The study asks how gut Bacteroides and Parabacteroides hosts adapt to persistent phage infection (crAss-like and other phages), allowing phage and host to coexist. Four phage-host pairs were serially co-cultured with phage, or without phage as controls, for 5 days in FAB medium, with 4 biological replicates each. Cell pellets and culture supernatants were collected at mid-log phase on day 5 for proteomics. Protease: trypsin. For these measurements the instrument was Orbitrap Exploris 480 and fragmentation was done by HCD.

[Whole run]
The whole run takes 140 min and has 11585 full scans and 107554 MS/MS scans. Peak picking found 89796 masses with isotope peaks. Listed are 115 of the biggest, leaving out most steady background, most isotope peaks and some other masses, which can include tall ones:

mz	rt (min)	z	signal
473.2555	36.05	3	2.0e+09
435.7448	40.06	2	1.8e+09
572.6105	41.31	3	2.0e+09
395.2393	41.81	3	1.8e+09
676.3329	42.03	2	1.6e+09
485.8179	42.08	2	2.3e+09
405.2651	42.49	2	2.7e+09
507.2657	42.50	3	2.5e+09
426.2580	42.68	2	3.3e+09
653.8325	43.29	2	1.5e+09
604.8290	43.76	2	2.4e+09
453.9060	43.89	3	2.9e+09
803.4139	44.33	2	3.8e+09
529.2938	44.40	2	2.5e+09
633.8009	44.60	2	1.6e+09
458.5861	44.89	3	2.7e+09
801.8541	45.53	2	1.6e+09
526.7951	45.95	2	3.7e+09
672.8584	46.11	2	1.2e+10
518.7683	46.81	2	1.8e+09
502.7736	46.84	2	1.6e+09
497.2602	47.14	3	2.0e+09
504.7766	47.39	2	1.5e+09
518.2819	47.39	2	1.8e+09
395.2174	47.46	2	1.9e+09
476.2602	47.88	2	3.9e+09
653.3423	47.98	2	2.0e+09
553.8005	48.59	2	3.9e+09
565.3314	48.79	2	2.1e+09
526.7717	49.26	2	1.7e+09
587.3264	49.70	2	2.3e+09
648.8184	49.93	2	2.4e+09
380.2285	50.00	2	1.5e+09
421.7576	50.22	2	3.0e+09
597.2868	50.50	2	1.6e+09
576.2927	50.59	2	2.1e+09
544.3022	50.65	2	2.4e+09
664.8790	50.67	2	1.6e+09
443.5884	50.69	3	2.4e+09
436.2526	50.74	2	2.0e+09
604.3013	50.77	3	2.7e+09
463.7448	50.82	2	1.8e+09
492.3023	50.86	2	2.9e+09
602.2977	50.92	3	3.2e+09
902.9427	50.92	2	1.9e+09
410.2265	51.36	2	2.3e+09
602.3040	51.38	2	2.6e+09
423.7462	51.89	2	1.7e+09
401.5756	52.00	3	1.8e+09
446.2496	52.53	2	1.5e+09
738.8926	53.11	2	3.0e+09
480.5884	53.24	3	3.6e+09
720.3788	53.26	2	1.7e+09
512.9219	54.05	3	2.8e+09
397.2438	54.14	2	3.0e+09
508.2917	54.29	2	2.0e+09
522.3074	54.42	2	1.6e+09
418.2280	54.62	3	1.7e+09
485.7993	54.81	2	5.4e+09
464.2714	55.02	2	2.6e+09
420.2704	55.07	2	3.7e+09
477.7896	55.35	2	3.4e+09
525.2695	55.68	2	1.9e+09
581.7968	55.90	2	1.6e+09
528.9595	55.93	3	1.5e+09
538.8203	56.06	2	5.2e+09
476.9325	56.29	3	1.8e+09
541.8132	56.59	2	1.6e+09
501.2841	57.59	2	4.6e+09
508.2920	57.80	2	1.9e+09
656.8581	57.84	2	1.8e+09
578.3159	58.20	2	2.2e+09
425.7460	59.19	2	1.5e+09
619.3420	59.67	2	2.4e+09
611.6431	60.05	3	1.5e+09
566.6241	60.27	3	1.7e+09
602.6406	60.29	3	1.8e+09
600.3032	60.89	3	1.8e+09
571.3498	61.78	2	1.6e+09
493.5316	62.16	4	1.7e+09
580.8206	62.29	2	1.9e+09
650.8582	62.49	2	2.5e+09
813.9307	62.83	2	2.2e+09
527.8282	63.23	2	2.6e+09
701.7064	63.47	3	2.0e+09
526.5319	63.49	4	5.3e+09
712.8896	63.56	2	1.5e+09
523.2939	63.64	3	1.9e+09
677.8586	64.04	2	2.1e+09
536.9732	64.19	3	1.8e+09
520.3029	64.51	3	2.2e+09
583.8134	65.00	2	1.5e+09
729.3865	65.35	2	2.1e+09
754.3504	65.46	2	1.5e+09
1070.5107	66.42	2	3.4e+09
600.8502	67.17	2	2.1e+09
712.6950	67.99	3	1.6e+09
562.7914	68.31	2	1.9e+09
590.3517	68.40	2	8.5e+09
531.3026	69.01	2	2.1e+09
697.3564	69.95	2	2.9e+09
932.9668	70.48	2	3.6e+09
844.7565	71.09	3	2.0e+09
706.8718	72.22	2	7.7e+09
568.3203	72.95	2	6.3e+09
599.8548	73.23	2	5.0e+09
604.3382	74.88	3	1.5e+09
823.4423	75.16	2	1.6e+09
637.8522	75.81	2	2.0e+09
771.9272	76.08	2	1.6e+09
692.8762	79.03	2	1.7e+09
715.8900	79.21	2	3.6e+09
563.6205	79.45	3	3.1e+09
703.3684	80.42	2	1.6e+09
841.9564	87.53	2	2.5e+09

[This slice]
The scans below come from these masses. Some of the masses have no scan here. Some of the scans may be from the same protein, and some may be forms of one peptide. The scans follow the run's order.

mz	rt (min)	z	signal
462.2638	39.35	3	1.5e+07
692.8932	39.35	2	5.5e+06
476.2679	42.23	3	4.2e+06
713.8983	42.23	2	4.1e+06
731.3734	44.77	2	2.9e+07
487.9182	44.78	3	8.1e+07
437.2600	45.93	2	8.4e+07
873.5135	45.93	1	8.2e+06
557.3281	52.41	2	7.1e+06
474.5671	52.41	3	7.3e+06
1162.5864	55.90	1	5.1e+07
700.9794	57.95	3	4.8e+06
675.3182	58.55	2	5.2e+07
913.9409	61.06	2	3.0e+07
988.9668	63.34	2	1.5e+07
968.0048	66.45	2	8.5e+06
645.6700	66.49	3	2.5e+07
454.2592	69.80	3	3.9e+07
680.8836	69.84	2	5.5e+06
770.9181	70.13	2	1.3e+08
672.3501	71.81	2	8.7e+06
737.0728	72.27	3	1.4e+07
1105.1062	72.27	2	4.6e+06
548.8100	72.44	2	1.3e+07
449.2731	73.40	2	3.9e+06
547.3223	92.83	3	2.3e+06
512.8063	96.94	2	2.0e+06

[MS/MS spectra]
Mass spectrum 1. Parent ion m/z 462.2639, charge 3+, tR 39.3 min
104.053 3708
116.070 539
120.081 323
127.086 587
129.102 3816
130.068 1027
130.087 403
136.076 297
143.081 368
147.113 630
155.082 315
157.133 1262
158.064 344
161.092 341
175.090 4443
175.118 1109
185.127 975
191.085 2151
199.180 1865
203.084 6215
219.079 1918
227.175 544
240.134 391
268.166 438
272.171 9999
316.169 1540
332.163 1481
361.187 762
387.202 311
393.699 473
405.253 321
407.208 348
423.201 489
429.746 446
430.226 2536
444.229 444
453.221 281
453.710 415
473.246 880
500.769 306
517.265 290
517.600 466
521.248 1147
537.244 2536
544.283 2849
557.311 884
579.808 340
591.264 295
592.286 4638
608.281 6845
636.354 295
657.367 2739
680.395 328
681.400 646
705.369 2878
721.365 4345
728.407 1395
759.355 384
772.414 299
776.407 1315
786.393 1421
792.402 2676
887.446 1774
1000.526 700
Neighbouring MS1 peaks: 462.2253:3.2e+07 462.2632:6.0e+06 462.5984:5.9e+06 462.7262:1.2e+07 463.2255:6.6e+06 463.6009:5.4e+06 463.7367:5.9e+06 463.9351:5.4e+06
Best hit: LLKDKDATIDPR [90%]
Protein: DUF2764 domain-containing protein (DWX27_22730, A0A3E4L0J6, Bacteroides intestinalis)
Annotation: 175.118 [y1], 199.180 [a2], 227.175 [b2], 272.171 [y2], 387.202 [y3], 557.311 [b10(2+)], 579.808 [y10(2+)], 636.354 [y11(2+)]
Apparently also in the isolation window: M[+15.9949]AIANTMR, 2+, precursor 462.22. Ions: 219.079 [b2], 332.163 [b3], 407.208 [y3], 521.248 [y4], 592.286 [y5], 705.369 [y6], 776.407 [y7]

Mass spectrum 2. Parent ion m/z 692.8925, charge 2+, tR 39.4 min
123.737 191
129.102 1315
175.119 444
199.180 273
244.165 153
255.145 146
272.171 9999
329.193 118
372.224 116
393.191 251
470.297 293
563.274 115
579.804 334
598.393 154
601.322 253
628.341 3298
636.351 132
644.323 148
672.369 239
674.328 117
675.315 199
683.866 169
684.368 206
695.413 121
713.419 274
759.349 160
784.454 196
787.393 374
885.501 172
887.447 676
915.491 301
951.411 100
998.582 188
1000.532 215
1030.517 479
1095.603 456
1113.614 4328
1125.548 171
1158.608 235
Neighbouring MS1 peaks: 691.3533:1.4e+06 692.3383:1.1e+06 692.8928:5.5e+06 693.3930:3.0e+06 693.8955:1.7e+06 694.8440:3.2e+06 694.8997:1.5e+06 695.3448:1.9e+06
The same neutral mass as scan 1, at another charge and at about the same time. Shared peaks include scan 1's y1, y2, y10(2+) and y11(2+).
Best hit: LLKDKDATIDPR [99%]
Protein: DUF2764 domain-containing protein (DWX27_22730, A0A3E4L0J6, Bacteroides intestinalis)
Annotation: 175.119 [y1], 199.180 [a2], 255.145 [y2-NH3], 272.171 [y2], 372.224 [int. KDK], 470.297 [b4], 579.804 [y10(2+)], 598.393 [b5], 636.351 [y11(2+)], 672.369 [y6], 695.413 [b6-H2O], 713.419 [b6], 784.454 [b7], 787.393 [y7], 885.501 [b8], 915.491 [y8], 998.582 [b9], 1030.517 [y9], 1095.603 [b10-H2O], 1113.614 [b10], 1158.608 [y10]

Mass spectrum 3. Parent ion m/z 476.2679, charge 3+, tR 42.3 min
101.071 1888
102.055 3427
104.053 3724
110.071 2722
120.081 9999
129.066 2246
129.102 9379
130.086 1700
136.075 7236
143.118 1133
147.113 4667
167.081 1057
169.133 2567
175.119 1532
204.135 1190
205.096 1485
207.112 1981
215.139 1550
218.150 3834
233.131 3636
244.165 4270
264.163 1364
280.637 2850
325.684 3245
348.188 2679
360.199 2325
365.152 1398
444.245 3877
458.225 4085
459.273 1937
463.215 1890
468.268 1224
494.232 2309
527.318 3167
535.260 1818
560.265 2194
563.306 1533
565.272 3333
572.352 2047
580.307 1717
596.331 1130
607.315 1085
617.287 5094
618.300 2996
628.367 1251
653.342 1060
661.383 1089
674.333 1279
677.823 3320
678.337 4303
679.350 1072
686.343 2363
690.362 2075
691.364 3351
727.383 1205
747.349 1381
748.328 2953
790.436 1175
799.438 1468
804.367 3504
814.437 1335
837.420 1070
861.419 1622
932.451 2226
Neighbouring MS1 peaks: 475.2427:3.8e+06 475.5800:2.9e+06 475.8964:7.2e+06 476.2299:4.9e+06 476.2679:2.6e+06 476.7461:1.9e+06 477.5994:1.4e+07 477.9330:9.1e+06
Best hit: KQQTAEITPSVPK [90%]
Protein: Nucleoside hydrolase (DWX27_01165, A0A412PJL0, Bacteroides intestinalis)
Annotation: 101.071 [Q immonium], 102.055 [E immonium], 120.081 [b2-H2O(2+)], 129.102 [y1-H2O], 130.086 [y1-NH3], 147.113 [y1], 244.165 [y2], 264.163 [y5(2+)], 527.318 [y5], 628.367 [y6], 686.343 [b6], 799.438 [b7]

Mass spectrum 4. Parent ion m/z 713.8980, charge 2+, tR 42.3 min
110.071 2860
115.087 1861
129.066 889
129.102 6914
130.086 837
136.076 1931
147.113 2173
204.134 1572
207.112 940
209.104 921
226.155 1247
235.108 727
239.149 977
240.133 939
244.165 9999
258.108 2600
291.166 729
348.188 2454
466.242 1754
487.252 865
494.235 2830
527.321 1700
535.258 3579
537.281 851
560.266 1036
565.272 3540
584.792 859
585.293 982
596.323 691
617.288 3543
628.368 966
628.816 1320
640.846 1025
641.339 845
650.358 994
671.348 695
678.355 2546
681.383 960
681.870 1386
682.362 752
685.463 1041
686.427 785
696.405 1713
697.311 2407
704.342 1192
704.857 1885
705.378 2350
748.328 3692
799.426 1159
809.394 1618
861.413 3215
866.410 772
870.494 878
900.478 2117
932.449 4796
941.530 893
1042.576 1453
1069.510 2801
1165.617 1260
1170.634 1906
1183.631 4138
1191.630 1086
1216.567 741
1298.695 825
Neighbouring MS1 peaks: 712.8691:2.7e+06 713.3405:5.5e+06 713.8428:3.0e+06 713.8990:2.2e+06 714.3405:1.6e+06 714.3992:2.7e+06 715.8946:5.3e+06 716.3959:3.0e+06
The same neutral mass as scan 3, in a different charge state and at about the same time. Shared peaks include scan 3's b7, y1, y2, y5 and y6.
Best hit: KQQTAEITPSVPK [99%]
Protein: Nucleoside hydrolase (DWX27_01165, A0A412PJL0, Bacteroides intestinalis)
Annotation: 129.102 [y1-H2O], 130.086 [y1-NH3], 147.113 [y1], 226.155 [y2-H2O], 239.149 [b2-H2O], 240.133 [b2-NH3], 244.165 [y2], 527.321 [y5], 628.368 [y6], 640.846 [b12(2+)], 641.339 [y12-NH3(2+)], 799.426 [b7], 870.494 [y8], 900.478 [b8], 941.530 [y9], 1042.576 [y10], 1165.617 [b11-H2O], 1170.634 [y11], 1183.631 [b11], 1298.695 [y12]

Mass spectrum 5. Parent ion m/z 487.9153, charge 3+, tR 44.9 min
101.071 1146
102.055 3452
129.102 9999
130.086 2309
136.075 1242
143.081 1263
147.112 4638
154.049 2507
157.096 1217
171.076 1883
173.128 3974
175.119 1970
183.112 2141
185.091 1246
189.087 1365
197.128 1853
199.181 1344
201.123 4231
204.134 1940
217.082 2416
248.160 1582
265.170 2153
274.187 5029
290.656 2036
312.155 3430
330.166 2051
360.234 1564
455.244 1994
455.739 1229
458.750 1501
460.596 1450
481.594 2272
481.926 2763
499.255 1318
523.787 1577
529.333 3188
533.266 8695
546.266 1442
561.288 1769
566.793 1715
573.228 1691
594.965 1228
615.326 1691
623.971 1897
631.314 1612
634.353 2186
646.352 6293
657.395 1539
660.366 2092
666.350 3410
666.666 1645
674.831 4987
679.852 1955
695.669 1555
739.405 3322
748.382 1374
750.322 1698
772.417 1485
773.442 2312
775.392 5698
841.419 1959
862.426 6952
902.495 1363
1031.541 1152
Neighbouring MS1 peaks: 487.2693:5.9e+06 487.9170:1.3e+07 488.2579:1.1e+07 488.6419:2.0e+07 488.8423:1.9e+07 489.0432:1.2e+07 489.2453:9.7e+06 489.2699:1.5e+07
Best hit: ISETEELVEREK [90%]
Protein: DUF2764 domain-containing protein (DWX27_22730, A0A3E4L0J6, Bacteroides intestinalis)
Annotation: 102.055 [E immonium], 129.102 [y1-H2O], 130.086 [y1-NH3], 147.112 [y1], 173.128 [a2], 183.112 [b2-H2O], 201.123 [b2], 312.155 [b3-H2O], 330.166 [b3], 566.793 [y9(2+)], 631.314 [y10(2+)], 660.366 [y5], 674.831 [y11(2+)], 773.442 [y6], 902.495 [y7], 1031.541 [y8]

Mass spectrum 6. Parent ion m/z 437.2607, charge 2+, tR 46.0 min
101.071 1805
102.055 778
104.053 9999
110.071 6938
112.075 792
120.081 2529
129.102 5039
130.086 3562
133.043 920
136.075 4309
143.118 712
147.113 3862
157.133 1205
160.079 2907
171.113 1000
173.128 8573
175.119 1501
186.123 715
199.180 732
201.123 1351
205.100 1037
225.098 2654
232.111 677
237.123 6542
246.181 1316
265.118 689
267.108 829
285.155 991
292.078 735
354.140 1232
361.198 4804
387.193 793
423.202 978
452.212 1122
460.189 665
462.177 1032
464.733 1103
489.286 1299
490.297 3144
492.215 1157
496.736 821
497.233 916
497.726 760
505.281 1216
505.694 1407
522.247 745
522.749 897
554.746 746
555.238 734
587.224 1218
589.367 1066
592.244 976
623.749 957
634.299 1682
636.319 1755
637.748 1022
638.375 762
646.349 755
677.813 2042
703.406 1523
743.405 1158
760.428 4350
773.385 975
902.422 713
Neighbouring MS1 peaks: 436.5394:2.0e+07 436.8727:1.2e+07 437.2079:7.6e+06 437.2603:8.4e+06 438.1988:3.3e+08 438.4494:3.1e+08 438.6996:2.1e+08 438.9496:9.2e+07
Best hit: LGNVTTLR [90%]
Protein: Outer membrane protein transport protein (OMPP1/FadL/TodX) (BILFYP9_01216, A0A6N2SRF9, Bacteroides intestinalis)
Annotation: 143.118 [a2], 171.113 [b2], 175.119 [y1], 285.155 [b3], 490.297 [y4], 589.367 [y5], 703.406 [y6], 743.405 [y7-NH3], 760.428 [y7]

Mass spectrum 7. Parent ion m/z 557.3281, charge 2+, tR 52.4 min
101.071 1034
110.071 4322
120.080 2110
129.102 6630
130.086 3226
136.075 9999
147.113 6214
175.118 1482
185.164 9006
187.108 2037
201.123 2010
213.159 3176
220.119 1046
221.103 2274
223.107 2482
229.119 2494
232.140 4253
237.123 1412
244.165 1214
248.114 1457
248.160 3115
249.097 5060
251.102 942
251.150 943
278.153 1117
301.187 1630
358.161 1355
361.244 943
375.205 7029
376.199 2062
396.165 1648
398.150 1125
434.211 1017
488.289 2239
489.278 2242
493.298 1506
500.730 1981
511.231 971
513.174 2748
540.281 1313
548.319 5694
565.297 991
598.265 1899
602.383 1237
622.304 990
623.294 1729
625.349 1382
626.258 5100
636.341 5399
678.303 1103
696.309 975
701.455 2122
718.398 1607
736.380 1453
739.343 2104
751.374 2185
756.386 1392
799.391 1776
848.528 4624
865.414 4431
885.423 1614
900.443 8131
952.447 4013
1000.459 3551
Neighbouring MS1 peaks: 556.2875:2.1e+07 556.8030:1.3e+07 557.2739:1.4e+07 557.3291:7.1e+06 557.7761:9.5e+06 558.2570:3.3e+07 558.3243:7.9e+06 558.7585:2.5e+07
Best hit: QHFVQLLTK [90%]
Protein: Nucleoside hydrolase (DWX27_01165, A0A412PJL0, Bacteroides intestinalis)
Annotation: 101.071 [a1], 110.071 [H immonium], 120.080 [F immonium], 129.102 [y1-H2O], 130.086 [y1-NH3], 147.113 [y1], 248.114 [b2-H2O], 248.160 [y2], 249.097 [b2-NH3], 361.244 [y3], 375.205 [int. FVQ], 396.165 [b3-NH3], 488.289 [int. FVQL], 493.298 [y8(2+)], 548.319 [parent-H2O(2+)], 602.383 [y5], 622.304 [b5-H2O], 623.294 [b5-NH3], 701.455 [y6], 736.380 [b6-NH3], 848.528 [y7]
Apparently also in the isolation window: YSNDFLNSR, 2+, precursor 558.26. Ions: 175.118 [y1], 251.102 [b2], 489.278 [y4], 636.341 [y5], 751.374 [y6], 865.414 [y7], 952.447 [y8]

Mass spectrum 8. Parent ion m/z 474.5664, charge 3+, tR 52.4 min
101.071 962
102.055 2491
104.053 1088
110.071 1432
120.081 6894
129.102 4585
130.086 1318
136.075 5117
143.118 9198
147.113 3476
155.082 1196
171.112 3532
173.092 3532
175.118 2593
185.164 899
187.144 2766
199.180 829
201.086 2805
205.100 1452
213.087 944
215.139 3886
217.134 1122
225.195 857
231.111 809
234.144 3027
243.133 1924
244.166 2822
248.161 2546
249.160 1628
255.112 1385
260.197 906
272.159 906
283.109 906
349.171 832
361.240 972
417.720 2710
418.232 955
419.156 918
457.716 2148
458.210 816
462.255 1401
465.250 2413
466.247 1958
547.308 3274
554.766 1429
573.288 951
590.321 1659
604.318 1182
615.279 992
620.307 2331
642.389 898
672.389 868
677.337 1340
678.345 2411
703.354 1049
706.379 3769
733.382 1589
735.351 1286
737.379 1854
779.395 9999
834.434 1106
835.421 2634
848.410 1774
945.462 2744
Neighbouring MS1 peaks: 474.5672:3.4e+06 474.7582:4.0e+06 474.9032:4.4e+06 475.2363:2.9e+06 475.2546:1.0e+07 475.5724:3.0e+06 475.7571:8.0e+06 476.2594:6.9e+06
Best hit: AELYPDLSDKDR [99%]
Protein: DUF2764 domain-containing protein (DWX27_22730, A0A3E4L0J6, Bacteroides intestinalis)
Annotation: 102.055 [E immonium], 136.075 [Y immonium], 173.092 [a2], 175.118 [y1], 201.086 [b2], 554.766 [y9(2+)], 733.382 [y6], 848.410 [y7], 945.462 [y8]
Apparently also in the isolation window: AVTMADITK, 2+, precursor 475.26. Ions: 147.113 [y1], 171.112 [b2], 248.161 [y2], 272.159 [b3], 547.308 [y5], 678.345 [y6], 779.395 [y7]

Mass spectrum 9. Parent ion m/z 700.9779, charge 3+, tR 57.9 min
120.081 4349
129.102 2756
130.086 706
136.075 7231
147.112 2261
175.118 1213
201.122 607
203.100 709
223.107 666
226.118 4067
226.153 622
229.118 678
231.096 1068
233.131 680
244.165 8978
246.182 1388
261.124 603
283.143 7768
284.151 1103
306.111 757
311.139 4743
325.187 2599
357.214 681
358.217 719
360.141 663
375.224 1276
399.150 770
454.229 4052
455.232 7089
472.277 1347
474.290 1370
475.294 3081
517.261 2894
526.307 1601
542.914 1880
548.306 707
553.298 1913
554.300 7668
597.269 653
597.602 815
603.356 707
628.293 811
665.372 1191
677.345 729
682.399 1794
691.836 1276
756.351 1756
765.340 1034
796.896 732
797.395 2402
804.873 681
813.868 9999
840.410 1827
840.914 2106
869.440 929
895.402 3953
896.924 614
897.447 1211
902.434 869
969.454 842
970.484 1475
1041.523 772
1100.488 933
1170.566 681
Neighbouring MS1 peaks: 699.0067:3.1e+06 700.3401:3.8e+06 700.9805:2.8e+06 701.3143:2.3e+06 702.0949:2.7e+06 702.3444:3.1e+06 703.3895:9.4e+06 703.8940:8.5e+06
Best hit: FYYPEGDKMEYESSQVK isolated at M+1 [99%]
Protein: Outer membrane protein transport protein (OMPP1/FadL/TodX) (BILFYP9_01216, A0A6N2SRF9, Bacteroides intestinalis)
Annotation: 120.081 [F immonium], 129.102 [y1-H2O], 130.086 [y1-NH3], 136.075 [Y immonium], 147.112 [y1], 246.182 [y2], 283.143 [a2], 311.139 [b2], 357.214 [y3-NH3], 399.150 [int. PEGD], 542.914 [y14(3+)], 548.306 [y5], 597.269 [y15(3+)], 597.602 [y15(3+) 13C], 677.345 [y6], 765.340 [y13(2+)], 813.868 [y14(2+)], 840.410 [y7], 895.402 [y15(2+)], 969.454 [y8], 1100.488 [y9]

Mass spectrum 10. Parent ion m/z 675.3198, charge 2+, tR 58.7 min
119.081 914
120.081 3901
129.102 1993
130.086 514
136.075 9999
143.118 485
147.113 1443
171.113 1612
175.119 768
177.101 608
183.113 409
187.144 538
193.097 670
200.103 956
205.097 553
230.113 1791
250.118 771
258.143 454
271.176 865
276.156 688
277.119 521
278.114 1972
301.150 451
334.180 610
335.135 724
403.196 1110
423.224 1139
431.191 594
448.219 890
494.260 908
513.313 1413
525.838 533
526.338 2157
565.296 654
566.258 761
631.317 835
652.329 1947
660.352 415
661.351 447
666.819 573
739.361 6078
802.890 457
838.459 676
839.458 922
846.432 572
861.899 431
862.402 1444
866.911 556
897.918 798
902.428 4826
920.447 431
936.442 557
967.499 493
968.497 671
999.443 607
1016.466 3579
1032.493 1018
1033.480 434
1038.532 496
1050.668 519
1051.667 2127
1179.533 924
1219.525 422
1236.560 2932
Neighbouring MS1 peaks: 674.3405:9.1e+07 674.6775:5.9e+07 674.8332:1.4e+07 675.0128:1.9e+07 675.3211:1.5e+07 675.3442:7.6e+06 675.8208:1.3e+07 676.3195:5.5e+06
Best hit: LGYNYSSAAFEK [99%]
Protein: Outer membrane protein transport protein (OMPP1/FadL/TodX) (BILFYP9_01216, A0A6N2SRF9, Bacteroides intestinalis)
Annotation: 120.081 [F immonium], 129.102 [y1-H2O], 130.086 [y1-NH3], 136.075 [Y immonium], 143.118 [a2], 147.113 [y1], 171.113 [b2], 230.113 [int. SAA], 250.118 [int. YN-CO], 258.143 [y2-H2O], 276.156 [y2], 277.119 [int. FE], 278.114 [int. YN], 334.180 [b3], 335.135 [int. GYN], 423.224 [y3], 431.191 [b4-NH3], 448.219 [b4], 494.260 [y4], 565.296 [y5], 652.329 [y6], 739.361 [y7], 902.428 [y8], 999.443 [y9-NH3], 1016.466 [y9], 1179.533 [y10], 1219.525 [y11-NH3], 1236.560 [y11]

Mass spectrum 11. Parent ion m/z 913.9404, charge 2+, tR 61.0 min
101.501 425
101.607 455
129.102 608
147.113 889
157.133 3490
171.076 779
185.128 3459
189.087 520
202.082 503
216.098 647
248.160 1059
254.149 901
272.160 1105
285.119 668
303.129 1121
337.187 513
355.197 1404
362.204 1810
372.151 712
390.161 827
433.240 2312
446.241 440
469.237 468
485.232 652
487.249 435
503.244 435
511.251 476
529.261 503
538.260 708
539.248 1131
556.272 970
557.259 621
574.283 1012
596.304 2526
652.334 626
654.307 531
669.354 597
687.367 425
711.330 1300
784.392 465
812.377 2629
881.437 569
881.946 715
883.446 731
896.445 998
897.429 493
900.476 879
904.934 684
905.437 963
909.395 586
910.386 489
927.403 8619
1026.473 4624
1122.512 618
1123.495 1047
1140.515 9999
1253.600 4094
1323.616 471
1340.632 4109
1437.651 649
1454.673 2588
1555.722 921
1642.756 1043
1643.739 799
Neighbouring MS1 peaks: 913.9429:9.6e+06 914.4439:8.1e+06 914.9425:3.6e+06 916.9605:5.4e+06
Best hit: ALSTNSLNVDTDYANTK [99%]
Protein: Outer membrane protein transport protein (OMPP1/FadL/TodX) (BILFYP9_01216, A0A6N2SRF9, Bacteroides intestinalis)
Annotation: 129.102 [y1-H2O], 147.113 [y1], 157.133 [a2], 171.076 [int. ST-H2O], 185.128 [b2], 189.087 [int. ST], 202.082 [int. NS], 216.098 [int. TN], 248.160 [y2], 254.149 [b3-H2O], 272.160 [b3], 285.119 [int. STN-H2O], 303.129 [int. STN], 355.197 [b4-H2O], 362.204 [y3], 390.161 [int. STNS], 433.240 [y4], 469.237 [b5-H2O], 487.249 [b5], 556.272 [b6-H2O], 557.259 [b6-NH3], 574.283 [b6], 596.304 [y5], 669.354 [b7-H2O], 687.367 [b7], 711.330 [y6], 812.377 [y7], 883.446 [b9-NH3], 900.476 [b9], 904.934 [parent-H2O(2+)], 905.437 [parent-H2O(2+) 13C], 909.395 [y8-H2O], 910.386 [y8-NH3], 927.403 [y8], 1026.473 [y9], 1122.512 [y10-H2O], 1123.495 [y10-NH3], 1140.515 [y10], 1253.600 [y11], 1323.616 [y12-NH3], 1340.632 [y12], 1437.651 [y13-NH3], 1454.673 [y13], 1555.722 [y14], 1642.756 [y15]

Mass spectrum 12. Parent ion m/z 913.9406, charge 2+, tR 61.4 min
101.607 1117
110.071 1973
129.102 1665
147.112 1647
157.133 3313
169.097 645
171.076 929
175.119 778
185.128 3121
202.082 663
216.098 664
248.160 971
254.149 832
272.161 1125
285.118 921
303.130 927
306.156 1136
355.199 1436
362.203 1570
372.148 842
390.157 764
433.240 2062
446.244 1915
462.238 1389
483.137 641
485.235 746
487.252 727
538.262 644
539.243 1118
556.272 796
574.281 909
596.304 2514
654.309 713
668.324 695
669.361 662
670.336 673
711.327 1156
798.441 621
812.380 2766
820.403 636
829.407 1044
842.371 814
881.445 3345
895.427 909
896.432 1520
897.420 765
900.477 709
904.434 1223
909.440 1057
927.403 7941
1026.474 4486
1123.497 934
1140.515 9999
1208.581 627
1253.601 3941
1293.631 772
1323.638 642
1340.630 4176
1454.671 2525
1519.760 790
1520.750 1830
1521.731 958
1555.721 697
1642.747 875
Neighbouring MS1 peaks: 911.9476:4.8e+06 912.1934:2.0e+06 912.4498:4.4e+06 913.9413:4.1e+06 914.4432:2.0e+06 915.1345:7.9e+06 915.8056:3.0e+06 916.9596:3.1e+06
The same precursor as scan 11 and at about the same time. The peaks in common include that scan's y8, y9, y10, y11, y12, y13, y14 and y15.
Best hit: ALSTNSLNVDTDYANTK [99%]
Protein: Outer membrane protein transport protein (OMPP1/FadL/TodX) (BILFYP9_01216, A0A6N2SRF9, Bacteroides intestinalis)
Annotation: 129.102 [y1-H2O], 147.112 [y1], 157.133 [a2], 185.128 [b2], 202.082 [int. NS], 216.098 [int. TN], 248.160 [y2], 254.149 [b3-H2O], 272.161 [b3], 285.118 [int. STN-H2O], 303.130 [int. STN], 355.199 [b4-H2O], 362.203 [y3], 433.240 [y4], 487.252 [b5], 556.272 [b6-H2O], 574.281 [b6], 596.304 [y5], 669.361 [b7-H2O], 670.336 [b7-NH3], 711.327 [y6], 812.380 [y7], 900.477 [b9], 927.403 [y8], 1026.474 [y9], 1123.497 [y10-NH3], 1140.515 [y10], 1253.601 [y11], 1340.630 [y12], 1454.671 [y13], 1555.721 [y14], 1642.747 [y15]

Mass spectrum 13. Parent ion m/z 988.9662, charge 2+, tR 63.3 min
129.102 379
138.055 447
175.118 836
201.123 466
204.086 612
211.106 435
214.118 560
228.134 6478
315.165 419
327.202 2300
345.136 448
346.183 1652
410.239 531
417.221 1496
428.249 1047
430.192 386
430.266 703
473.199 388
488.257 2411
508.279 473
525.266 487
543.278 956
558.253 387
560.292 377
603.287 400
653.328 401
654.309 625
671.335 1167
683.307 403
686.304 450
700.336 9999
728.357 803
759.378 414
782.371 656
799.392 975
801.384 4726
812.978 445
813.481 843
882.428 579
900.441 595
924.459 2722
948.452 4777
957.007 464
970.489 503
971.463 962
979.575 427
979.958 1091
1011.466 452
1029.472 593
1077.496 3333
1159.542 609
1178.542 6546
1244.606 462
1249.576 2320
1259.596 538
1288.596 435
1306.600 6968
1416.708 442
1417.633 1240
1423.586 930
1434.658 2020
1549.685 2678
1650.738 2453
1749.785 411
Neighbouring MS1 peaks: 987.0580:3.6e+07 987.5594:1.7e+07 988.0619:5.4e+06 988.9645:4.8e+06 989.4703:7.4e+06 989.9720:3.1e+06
Best hit: INVTDQGATEFTPDAAGNR [99%]
Protein: Nucleoside hydrolase (DWX27_01165, A0A412PJL0, Bacteroides intestinalis)
Annotation: 175.118 [y1], 201.123 [int. VT], 211.106 [b2-NH3], 214.118 [int. NV], 228.134 [b2], 315.165 [int. NVT], 327.202 [b3], 346.183 [y3], 410.239 [b4-H2O], 417.221 [y4], 428.249 [b4], 430.192 [int. NVTD], 488.257 [y5], 525.266 [b5-H2O], 543.278 [b5], 603.287 [y6], 653.328 [b6-H2O], 654.309 [b6-NH3], 671.335 [b6], 683.307 [y7-NH3], 700.336 [y7], 728.357 [b7], 782.371 [b8-NH3], 799.392 [b8], 801.384 [y8], 882.428 [b9-H2O], 900.441 [b9], 948.452 [y9], 979.958 [parent-H2O(2+)], 1011.466 [b10-H2O], 1077.496 [y10], 1178.542 [y11], 1249.576 [y12], 1259.596 [b12-H2O], 1288.596 [y13-H2O], 1306.600 [y13], 1417.633 [y14-NH3], 1434.658 [y14], 1549.685 [y15], 1650.738 [y16]

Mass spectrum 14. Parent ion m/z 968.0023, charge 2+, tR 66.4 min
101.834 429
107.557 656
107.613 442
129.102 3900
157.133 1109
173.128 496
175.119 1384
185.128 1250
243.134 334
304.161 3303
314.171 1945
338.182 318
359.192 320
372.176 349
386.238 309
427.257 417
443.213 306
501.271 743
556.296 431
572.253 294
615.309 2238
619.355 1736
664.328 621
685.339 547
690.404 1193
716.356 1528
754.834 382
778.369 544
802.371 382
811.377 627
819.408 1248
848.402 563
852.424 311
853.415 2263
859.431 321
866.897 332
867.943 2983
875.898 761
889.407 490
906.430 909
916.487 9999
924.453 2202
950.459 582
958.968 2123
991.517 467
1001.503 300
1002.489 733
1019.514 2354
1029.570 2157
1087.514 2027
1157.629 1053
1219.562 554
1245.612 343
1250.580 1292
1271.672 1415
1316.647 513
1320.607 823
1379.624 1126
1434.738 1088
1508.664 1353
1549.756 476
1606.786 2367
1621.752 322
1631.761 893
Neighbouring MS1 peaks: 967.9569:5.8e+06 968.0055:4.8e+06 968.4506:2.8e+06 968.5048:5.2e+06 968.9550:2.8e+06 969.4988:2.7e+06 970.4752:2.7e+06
Best hit: SLKGDYNQLPEAPALYR [99%]
Protein: Nucleoside hydrolase (DWX27_01165, A0A412PJL0, Bacteroides intestinalis)
Annotation: 173.128 [a2], 175.119 [y1], 338.182 [y2], 386.238 [b4], 501.271 [b5], 619.355 [y5], 664.328 [b6], 778.369 [b7], 859.431 [y15-NH3(2+)], 867.943 [y15(2+)], 889.407 [b8-NH3], 906.430 [b8], 916.487 [y8], 991.517 [a9], 1001.503 [b9-H2O], 1002.489 [b9-NH3], 1019.514 [b9], 1029.570 [y9], 1157.629 [y10], 1245.612 [b11], 1271.672 [y11], 1316.647 [b12], 1434.738 [y12], 1549.756 [y13], 1606.786 [y14]
Apparently also in the isolation window: AIEIEEYYAHTPVDER, 2+, precursor 967.96. Ions: 185.128 [b2], 304.161 [y2], 314.171 [b3], 427.257 [b4], 556.296 [b5], 615.309 [y5], 685.339 [b6], 716.356 [y6], 848.402 [b7], 853.415 [y7], 924.453 [y8], 1087.514 [y9], 1219.562 [b10], 1250.580 [y10], 1320.607 [b11], 1379.624 [y11], 1508.664 [y12], 1621.752 [y13], 1631.761 [b14]

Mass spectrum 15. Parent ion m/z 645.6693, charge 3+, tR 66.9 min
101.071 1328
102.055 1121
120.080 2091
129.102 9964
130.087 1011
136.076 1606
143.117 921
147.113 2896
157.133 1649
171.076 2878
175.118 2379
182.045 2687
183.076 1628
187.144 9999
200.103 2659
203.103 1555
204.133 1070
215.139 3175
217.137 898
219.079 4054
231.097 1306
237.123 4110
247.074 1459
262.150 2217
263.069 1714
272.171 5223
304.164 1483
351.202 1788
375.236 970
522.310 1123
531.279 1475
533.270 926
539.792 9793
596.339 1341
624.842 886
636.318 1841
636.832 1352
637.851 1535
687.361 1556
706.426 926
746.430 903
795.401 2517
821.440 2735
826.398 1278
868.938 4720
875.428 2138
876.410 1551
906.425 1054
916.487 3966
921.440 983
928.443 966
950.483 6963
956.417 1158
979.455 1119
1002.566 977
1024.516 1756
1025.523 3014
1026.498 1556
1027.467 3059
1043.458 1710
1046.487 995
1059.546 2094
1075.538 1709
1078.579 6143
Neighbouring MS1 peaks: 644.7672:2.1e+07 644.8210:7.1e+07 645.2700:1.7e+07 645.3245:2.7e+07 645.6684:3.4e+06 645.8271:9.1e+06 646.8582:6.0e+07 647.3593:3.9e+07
Same neutral mass as scan 14, at another charge and at about the same time. The peaks in common include that scan's b8, y1 and y8.
Best hit: SLKGDYNQLPEAPALYR [70%]; else anything else [30%]
Protein: Nucleoside hydrolase (DWX27_01165, A0A412PJL0, Bacteroides intestinalis), if the peptide is right
Annotation: 101.071 [Q immonium], 102.055 [E immonium], 136.076 [Y immonium], 175.118 [y1], 522.310 [y4], 906.425 [b8], 916.487 [y8]

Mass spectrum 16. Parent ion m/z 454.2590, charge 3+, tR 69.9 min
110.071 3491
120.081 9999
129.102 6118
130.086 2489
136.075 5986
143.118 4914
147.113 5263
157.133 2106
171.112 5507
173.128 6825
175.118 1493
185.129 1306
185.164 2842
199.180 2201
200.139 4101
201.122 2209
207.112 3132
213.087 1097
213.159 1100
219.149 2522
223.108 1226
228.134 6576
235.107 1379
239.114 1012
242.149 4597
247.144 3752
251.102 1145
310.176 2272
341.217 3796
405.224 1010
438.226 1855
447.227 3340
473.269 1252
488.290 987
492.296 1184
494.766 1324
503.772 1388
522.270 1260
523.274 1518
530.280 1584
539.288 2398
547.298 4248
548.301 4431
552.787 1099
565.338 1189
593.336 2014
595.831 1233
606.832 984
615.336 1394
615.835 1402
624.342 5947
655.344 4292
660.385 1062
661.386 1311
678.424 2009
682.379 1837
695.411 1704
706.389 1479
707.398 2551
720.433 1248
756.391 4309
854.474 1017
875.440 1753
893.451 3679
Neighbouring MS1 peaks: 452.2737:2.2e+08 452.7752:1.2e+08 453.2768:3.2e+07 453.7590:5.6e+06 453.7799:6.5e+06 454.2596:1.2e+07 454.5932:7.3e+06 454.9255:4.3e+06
Best hit: LGLAIHTPTFYK [99%]
Protein: Outer membrane protein transport protein (OMPP1/FadL/TodX) (BILFYP9_01216, A0A6N2SRF9, Bacteroides intestinalis)
Annotation: 110.071 [H immonium], 120.081 [F immonium], 129.102 [y1-H2O], 130.086 [y1-NH3], 136.075 [Y immonium], 143.118 [a2], 147.113 [y1], 157.133 [int. LA-CO], 171.112 [b2], 185.129 [int. LA], 239.114 [int. HT], 242.149 [int. GLA], 310.176 [y2], 438.226 [y7-H2O(2+)], 447.227 [y7(2+)], 494.766 [y8-H2O(2+)], 503.772 [y8(2+)], 530.280 [y9-H2O(2+)], 539.288 [y9(2+)], 595.831 [y10(2+)], 615.336 [y11-H2O(2+)], 615.835 [y11-H2O(2+) 13C], 624.342 [y11(2+)], 655.344 [y5], 756.391 [y6], 875.440 [y7-H2O], 893.451 [y7]

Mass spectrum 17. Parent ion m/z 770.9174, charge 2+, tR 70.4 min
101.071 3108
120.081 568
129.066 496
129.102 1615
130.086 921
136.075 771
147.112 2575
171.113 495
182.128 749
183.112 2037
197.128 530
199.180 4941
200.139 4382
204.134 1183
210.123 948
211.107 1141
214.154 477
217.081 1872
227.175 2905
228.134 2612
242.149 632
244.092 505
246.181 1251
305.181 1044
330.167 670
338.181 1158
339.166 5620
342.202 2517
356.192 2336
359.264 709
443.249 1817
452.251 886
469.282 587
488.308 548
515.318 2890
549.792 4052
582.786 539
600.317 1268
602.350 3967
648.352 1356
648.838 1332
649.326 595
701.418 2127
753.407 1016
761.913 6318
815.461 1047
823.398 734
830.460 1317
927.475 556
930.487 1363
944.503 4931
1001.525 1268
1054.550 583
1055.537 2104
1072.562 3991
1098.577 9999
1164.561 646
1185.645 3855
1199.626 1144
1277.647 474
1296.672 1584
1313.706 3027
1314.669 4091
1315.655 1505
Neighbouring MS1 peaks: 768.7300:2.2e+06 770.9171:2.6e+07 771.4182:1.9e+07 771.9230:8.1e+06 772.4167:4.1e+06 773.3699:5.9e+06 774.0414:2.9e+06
Best hit: LLDTPADNVSPLTGK [99%]
Protein: Nucleoside hydrolase (DWX27_01165, A0A412PJL0, Bacteroides intestinalis)
Annotation: 129.102 [y1-H2O], 130.086 [y1-NH3], 147.112 [y1], 199.180 [a2], 204.134 [y2], 217.081 [int. DT], 227.175 [b2], 305.181 [y3], 330.167 [int. LDT], 342.202 [b3], 443.249 [b4], 515.318 [y5], 549.792 [y11(2+)], 600.317 [y12(2+)], 602.350 [y6], 701.418 [y7], 761.913 [parent-H2O(2+)], 815.461 [y8], 930.487 [y9], 1001.525 [y10], 1098.577 [y11], 1199.626 [y12]
Apparently also in the isolation window: QVQLQNEVNELVK, 2+, precursor 770.92. Ions: 228.134 [b2], 246.181 [y2], 356.192 [b3], 359.264 [y3], 488.308 [y4], 830.460 [y7], 944.503 [y8], 1072.562 [y9], 1185.645 [y10], 1313.706 [y11]

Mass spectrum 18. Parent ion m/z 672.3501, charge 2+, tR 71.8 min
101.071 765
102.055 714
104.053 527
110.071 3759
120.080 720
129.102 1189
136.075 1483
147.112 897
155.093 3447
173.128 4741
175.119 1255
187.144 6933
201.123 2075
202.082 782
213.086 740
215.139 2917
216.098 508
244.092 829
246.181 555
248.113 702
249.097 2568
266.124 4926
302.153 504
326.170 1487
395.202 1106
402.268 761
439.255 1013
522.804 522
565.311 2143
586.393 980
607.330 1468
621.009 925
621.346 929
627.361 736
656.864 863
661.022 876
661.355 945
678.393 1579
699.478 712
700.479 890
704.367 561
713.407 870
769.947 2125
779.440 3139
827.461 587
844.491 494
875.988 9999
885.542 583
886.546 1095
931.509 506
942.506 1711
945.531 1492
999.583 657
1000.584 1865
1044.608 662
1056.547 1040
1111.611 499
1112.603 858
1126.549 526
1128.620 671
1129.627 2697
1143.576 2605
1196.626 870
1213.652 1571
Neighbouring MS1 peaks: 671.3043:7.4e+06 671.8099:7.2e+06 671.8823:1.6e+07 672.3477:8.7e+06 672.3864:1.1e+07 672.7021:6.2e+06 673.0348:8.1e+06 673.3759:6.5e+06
Best hit: SLSNYTLGIGYR [99%]
Protein: Outer membrane protein transport protein (OMPP1/FadL/TodX) (BILFYP9_01216, A0A6N2SRF9, Bacteroides intestinalis)
Annotation: 136.075 [Y immonium], 173.128 [a2], 175.119 [y1], 201.123 [b2], 395.202 [y3], 565.311 [y5], 678.393 [y6], 779.440 [y7], 942.506 [y8], 1056.547 [y9], 1126.549 [y10-NH3], 1143.576 [y10]
Apparently also in the isolation window: TLENGEIALGVVK, 2+, precursor 671.88. Ions: 147.112 [y1], 215.139 [b2], 246.181 [y2], 402.268 [y4], 586.393 [y6], 699.478 [y7], 885.542 [y9], 999.583 [y10], 1128.620 [y11]

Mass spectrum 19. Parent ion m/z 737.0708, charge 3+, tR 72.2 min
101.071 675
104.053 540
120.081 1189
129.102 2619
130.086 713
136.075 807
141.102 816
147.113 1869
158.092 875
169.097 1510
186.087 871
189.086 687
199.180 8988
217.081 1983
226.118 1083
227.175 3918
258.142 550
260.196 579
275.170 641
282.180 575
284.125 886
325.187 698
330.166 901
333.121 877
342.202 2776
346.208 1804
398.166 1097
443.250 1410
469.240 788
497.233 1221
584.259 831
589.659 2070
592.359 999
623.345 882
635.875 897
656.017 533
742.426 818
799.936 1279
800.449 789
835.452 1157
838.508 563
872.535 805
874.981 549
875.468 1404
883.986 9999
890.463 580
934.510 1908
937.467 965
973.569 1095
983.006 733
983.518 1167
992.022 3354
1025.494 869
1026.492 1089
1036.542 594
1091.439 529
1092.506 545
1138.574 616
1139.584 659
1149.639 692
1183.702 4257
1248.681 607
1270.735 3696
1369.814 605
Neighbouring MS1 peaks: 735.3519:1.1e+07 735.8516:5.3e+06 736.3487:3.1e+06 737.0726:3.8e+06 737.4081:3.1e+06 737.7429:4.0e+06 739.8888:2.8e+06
Against scan 17, the neutral mass is about 668.37 Da heavier. Recurring here: scan 17's b2, b3, b4 and y1. Moved by the same mass, divided by the ion's charge: scan 17's y3 to 973.569 (y9 here), y5 to 1183.702 (y11 here), y6 to 1270.735 (y12 here), y7 to 1369.814 (y13 here), y11(2+) to 883.986 (y17(2+) here).
Best hit: LLDTPADNVSPLTGKELVAQK [99%]
Protein: Nucleoside hydrolase (DWX27_01165, A0A412PJL0, Bacteroides intestinalis)
Annotation: 101.071 [Q immonium], 129.102 [y1-H2O], 130.086 [y1-NH3], 141.102 [int. PA-CO], 147.113 [y1], 169.097 [int. PA], 189.086 [int. DT-CO], 199.180 [a2], 217.081 [int. DT], 227.175 [b2], 258.142 [y2-NH3], 275.170 [y2], 284.125 [int. PAD], 330.166 [int. LDT], 342.202 [b3], 346.208 [y3], 398.166 [int. PADN], 443.250 [b4], 497.233 [int. PADNV], 592.359 [y11(2+)], 623.345 [y18(3+)], 635.875 [y12(2+)], 742.426 [y14(2+)], 799.936 [y15(2+)], 835.452 [y16(2+)], 874.981 [y17-H2O(2+)], 875.468 [y17-NH3(2+)], 883.986 [y17(2+)], 934.510 [y18(2+)], 973.569 [y9], 983.518 [y19-NH3(2+)], 992.022 [y19(2+)], 1183.702 [y11], 1270.735 [y12], 1369.814 [y13]

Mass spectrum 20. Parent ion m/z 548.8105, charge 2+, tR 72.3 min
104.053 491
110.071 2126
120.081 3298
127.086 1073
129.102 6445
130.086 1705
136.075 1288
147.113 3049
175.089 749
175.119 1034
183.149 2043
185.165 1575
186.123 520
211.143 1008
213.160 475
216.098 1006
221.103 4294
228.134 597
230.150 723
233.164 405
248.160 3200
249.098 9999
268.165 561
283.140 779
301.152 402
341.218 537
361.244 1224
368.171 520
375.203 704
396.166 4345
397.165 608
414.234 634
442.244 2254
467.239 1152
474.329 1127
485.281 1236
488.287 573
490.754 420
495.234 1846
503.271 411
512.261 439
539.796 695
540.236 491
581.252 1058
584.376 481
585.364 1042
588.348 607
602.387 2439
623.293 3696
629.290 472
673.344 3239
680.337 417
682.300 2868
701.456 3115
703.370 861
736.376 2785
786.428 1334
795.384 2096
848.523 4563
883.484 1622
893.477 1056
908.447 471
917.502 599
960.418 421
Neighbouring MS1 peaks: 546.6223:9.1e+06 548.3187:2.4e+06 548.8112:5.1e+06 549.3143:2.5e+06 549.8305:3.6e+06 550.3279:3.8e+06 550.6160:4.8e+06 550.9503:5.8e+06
Relative to scan 7, this peptide measures about 17.04 Da lighter. The peaks in common include scan 7's y1, y2, y3, y5, y6 and y7.
Best hit: [-17.0265]-QHFVQLLTK [99%]
Protein: Nucleoside hydrolase (DWX27_01165, A0A412PJL0, Bacteroides intestinalis)
Annotation: 110.071 [H immonium], 120.081 [F immonium], 129.102 [y1-H2O], 130.086 [y1-NH3], 147.113 [y1], 221.103 [a2], 228.134 [int. VQ], 230.150 [y2-H2O], 248.160 [y2], 249.098 [b2], 341.218 [int. VQL], 361.244 [y3], 368.171 [a3], 375.203 [int. FVQ], 396.166 [b3], 467.239 [b8-NH3(2+)], 474.329 [y4], 488.287 [int. FVQL], 495.234 [b4], 512.261 [int. HFVQ], 584.376 [y5-H2O], 585.364 [y5-NH3], 602.387 [y5], 623.293 [b5], 701.456 [y6], 736.376 [b6], 848.523 [y7]

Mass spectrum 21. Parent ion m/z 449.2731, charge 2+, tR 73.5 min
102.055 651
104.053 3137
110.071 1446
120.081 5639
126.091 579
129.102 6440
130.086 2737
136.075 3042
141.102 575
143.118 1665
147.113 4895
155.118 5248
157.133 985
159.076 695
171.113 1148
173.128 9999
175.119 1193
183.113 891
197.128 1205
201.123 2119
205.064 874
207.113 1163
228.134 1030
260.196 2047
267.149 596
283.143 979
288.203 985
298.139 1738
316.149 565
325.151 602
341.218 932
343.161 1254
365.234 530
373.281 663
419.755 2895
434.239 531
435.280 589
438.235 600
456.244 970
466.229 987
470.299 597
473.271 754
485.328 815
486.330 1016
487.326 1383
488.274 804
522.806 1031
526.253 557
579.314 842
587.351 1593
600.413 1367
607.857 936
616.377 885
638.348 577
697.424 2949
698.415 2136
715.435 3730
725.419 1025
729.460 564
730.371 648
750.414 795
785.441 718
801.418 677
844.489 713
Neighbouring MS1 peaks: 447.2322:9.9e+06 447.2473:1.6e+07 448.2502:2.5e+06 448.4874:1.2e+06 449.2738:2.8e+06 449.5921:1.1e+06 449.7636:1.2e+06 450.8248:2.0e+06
Best hit: INPAEIIK [50%]; else anything else [50%]
Protein: ABC transporter substrate-binding protein (BatF92_20300, A0A679HMK0, Bacteroides thetaiotaomicron), if the peptide is right
Annotation: 102.055 [E immonium], 129.102 [y1-H2O], 130.086 [y1-NH3], 147.113 [y1], 228.134 [b2], 260.196 [y2], 373.281 [y3], 638.348 [b6]

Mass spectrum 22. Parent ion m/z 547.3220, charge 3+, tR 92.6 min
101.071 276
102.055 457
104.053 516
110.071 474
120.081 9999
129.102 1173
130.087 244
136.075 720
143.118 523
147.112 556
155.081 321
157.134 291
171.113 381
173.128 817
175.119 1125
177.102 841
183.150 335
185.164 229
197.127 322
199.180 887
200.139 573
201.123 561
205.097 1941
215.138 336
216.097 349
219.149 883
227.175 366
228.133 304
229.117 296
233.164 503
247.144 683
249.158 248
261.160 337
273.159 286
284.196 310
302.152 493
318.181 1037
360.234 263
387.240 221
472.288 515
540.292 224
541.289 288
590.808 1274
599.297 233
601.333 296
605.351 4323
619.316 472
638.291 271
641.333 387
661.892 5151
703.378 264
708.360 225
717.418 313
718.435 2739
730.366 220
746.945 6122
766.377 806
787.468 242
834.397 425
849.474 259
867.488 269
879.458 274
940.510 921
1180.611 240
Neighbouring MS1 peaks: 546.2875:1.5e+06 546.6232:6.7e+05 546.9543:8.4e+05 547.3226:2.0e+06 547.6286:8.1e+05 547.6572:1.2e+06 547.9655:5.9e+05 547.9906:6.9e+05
Best hit: FGLILRPLEESPLR [99%]
Protein: Outer membrane protein transport protein (OMPP1/FadL/TodX) (BILFYP9_01216, A0A6N2SRF9, Bacteroides intestinalis)
Annotation: 102.055 [E immonium], 120.081 [F immonium], 143.118 [int. GL-CO], 171.113 [int. GL], 175.119 [y1], 177.102 [a2], 199.180 [int. LI-CO], 205.097 [b2], 227.175 [int. LI], 228.133 [y4-NH3(2+)], 284.196 [int. GLI], 318.181 [b3], 472.288 [y4], 540.292 [y9-NH3(2+)], 601.333 [y5], 605.351 [y10(2+)], 661.892 [y11(2+)], 718.435 [y12(2+)], 730.366 [y6], 746.945 [y13(2+)], 940.510 [y8]

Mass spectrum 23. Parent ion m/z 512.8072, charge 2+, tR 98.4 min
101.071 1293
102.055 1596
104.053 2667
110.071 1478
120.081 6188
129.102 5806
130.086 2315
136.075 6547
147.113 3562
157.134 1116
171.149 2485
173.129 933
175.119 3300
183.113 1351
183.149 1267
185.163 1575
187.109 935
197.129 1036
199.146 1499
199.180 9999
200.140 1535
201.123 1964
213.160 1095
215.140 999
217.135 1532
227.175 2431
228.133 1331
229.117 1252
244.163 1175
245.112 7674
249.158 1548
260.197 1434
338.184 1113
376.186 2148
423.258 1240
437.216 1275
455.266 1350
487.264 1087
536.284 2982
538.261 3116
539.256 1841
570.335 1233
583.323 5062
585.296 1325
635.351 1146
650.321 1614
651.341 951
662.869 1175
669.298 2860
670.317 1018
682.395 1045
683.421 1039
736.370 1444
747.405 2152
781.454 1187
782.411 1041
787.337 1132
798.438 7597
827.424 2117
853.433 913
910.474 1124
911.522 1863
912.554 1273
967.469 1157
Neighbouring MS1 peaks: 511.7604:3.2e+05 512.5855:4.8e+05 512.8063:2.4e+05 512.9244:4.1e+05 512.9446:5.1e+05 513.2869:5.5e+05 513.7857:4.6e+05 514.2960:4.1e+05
Best hit: LIDLFYLK [99%]
Protein: DUF2764 domain-containing protein (DWX27_22730, A0A3E4L0J6, Bacteroides intestinalis)
Annotation: 120.081 [F immonium], 129.102 [y1-H2O], 130.086 [y1-NH3], 136.075 [Y immonium], 147.113 [y1], 199.180 [a2], 227.175 [b2], 260.197 [y2], 376.186 [int. DLF], 423.258 [y3], 747.405 [b6-H2O], 798.438 [y6], 911.522 [y7]

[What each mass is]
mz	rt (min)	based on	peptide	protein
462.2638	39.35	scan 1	LLKDKDATIDPR	DUF2764 domain-containing protein (A0A3E4L0J6)
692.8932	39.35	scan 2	LLKDKDATIDPR	DUF2764 domain-containing protein (A0A3E4L0J6)
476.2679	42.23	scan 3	KQQTAEITPSVPK	Nucleoside hydrolase (A0A412PJL0)
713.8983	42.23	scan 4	KQQTAEITPSVPK	Nucleoside hydrolase (A0A412PJL0)
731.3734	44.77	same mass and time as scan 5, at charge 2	ISETEELVEREK	DUF2764 domain-containing protein (A0A3E4L0J6)
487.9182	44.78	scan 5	ISETEELVEREK	DUF2764 domain-containing protein (A0A3E4L0J6)
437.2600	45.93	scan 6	LGNVTTLR	Outer membrane protein transport protein (OMPP1/FadL/TodX) (A0A6N2SRF9)
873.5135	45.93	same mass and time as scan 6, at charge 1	LGNVTTLR	Outer membrane protein transport protein (OMPP1/FadL/TodX) (A0A6N2SRF9)
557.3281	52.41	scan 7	QHFVQLLTK	Nucleoside hydrolase (A0A412PJL0)
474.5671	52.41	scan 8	AELYPDLSDKDR	DUF2764 domain-containing protein (A0A3E4L0J6)
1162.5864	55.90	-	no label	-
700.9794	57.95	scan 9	FYYPEGDKMEYESSQVK isolated at M+1	Outer membrane protein transport protein (OMPP1/FadL/TodX) (A0A6N2SRF9)
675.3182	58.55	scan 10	LGYNYSSAAFEK	Outer membrane protein transport protein (OMPP1/FadL/TodX) (A0A6N2SRF9)
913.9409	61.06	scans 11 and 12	ALSTNSLNVDTDYANTK	Outer membrane protein transport protein (OMPP1/FadL/TodX) (A0A6N2SRF9)
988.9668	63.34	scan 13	INVTDQGATEFTPDAAGNR	Nucleoside hydrolase (A0A412PJL0)
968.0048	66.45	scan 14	SLKGDYNQLPEAPALYR	Nucleoside hydrolase (A0A412PJL0)
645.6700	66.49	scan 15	SLKGDYNQLPEAPALYR (uncertain)	Nucleoside hydrolase (A0A412PJL0), if the peptide is right
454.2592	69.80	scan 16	LGLAIHTPTFYK	Outer membrane protein transport protein (OMPP1/FadL/TodX) (A0A6N2SRF9)
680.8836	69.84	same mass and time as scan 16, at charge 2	LGLAIHTPTFYK	Outer membrane protein transport protein (OMPP1/FadL/TodX) (A0A6N2SRF9)
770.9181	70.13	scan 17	LLDTPADNVSPLTGK	Nucleoside hydrolase (A0A412PJL0)
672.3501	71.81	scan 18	SLSNYTLGIGYR	Outer membrane protein transport protein (OMPP1/FadL/TodX) (A0A6N2SRF9)
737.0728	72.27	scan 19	LLDTPADNVSPLTGKELVAQK	Nucleoside hydrolase (A0A412PJL0)
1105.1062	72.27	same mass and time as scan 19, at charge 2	LLDTPADNVSPLTGKELVAQK	Nucleoside hydrolase (A0A412PJL0)
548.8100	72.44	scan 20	[-17.0265]-QHFVQLLTK	Nucleoside hydrolase (A0A412PJL0)
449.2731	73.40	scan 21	INPAEIIK (only a guess)	ABC transporter substrate-binding protein (A0A679HMK0), if the peptide is right
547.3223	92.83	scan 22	FGLILRPLEESPLR	Outer membrane protein transport protein (OMPP1/FadL/TodX) (A0A6N2SRF9)
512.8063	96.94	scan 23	LIDLFYLK	DUF2764 domain-containing protein (A0A3E4L0J6)

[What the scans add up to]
- Scans 1, 2, 5, 8 and 23: 4 peptides of DUF2764 domain-containing protein (DWX27_22730, A0A3E4L0J6, Bacteroides intestinalis). These scans cover residues 31-42, 44-51, 60-71 and 202-213 of its 280 residues.
- Scans 3, 4, 7, 13, 14, 17, 19 and 20: 6 peptides of Nucleoside hydrolase (DWX27_01165, A0A412PJL0, Bacteroides intestinalis). These scans cover residues 23-35, 131-147, 172-192, 301-319 and 334-342 of its 349 residues. Scan 15 may belong here too.
- Scans 6, 9, 10, 11, 12, 16, 18 and 22: 7 peptides of Outer membrane protein transport protein (OMPP1/FadL/TodX) (BILFYP9_01216, A0A6N2SRF9, Bacteroides intestinalis). These scans cover residues 112-119, 286-311, 392-408, 433-444 and 449-477 of its 531 residues.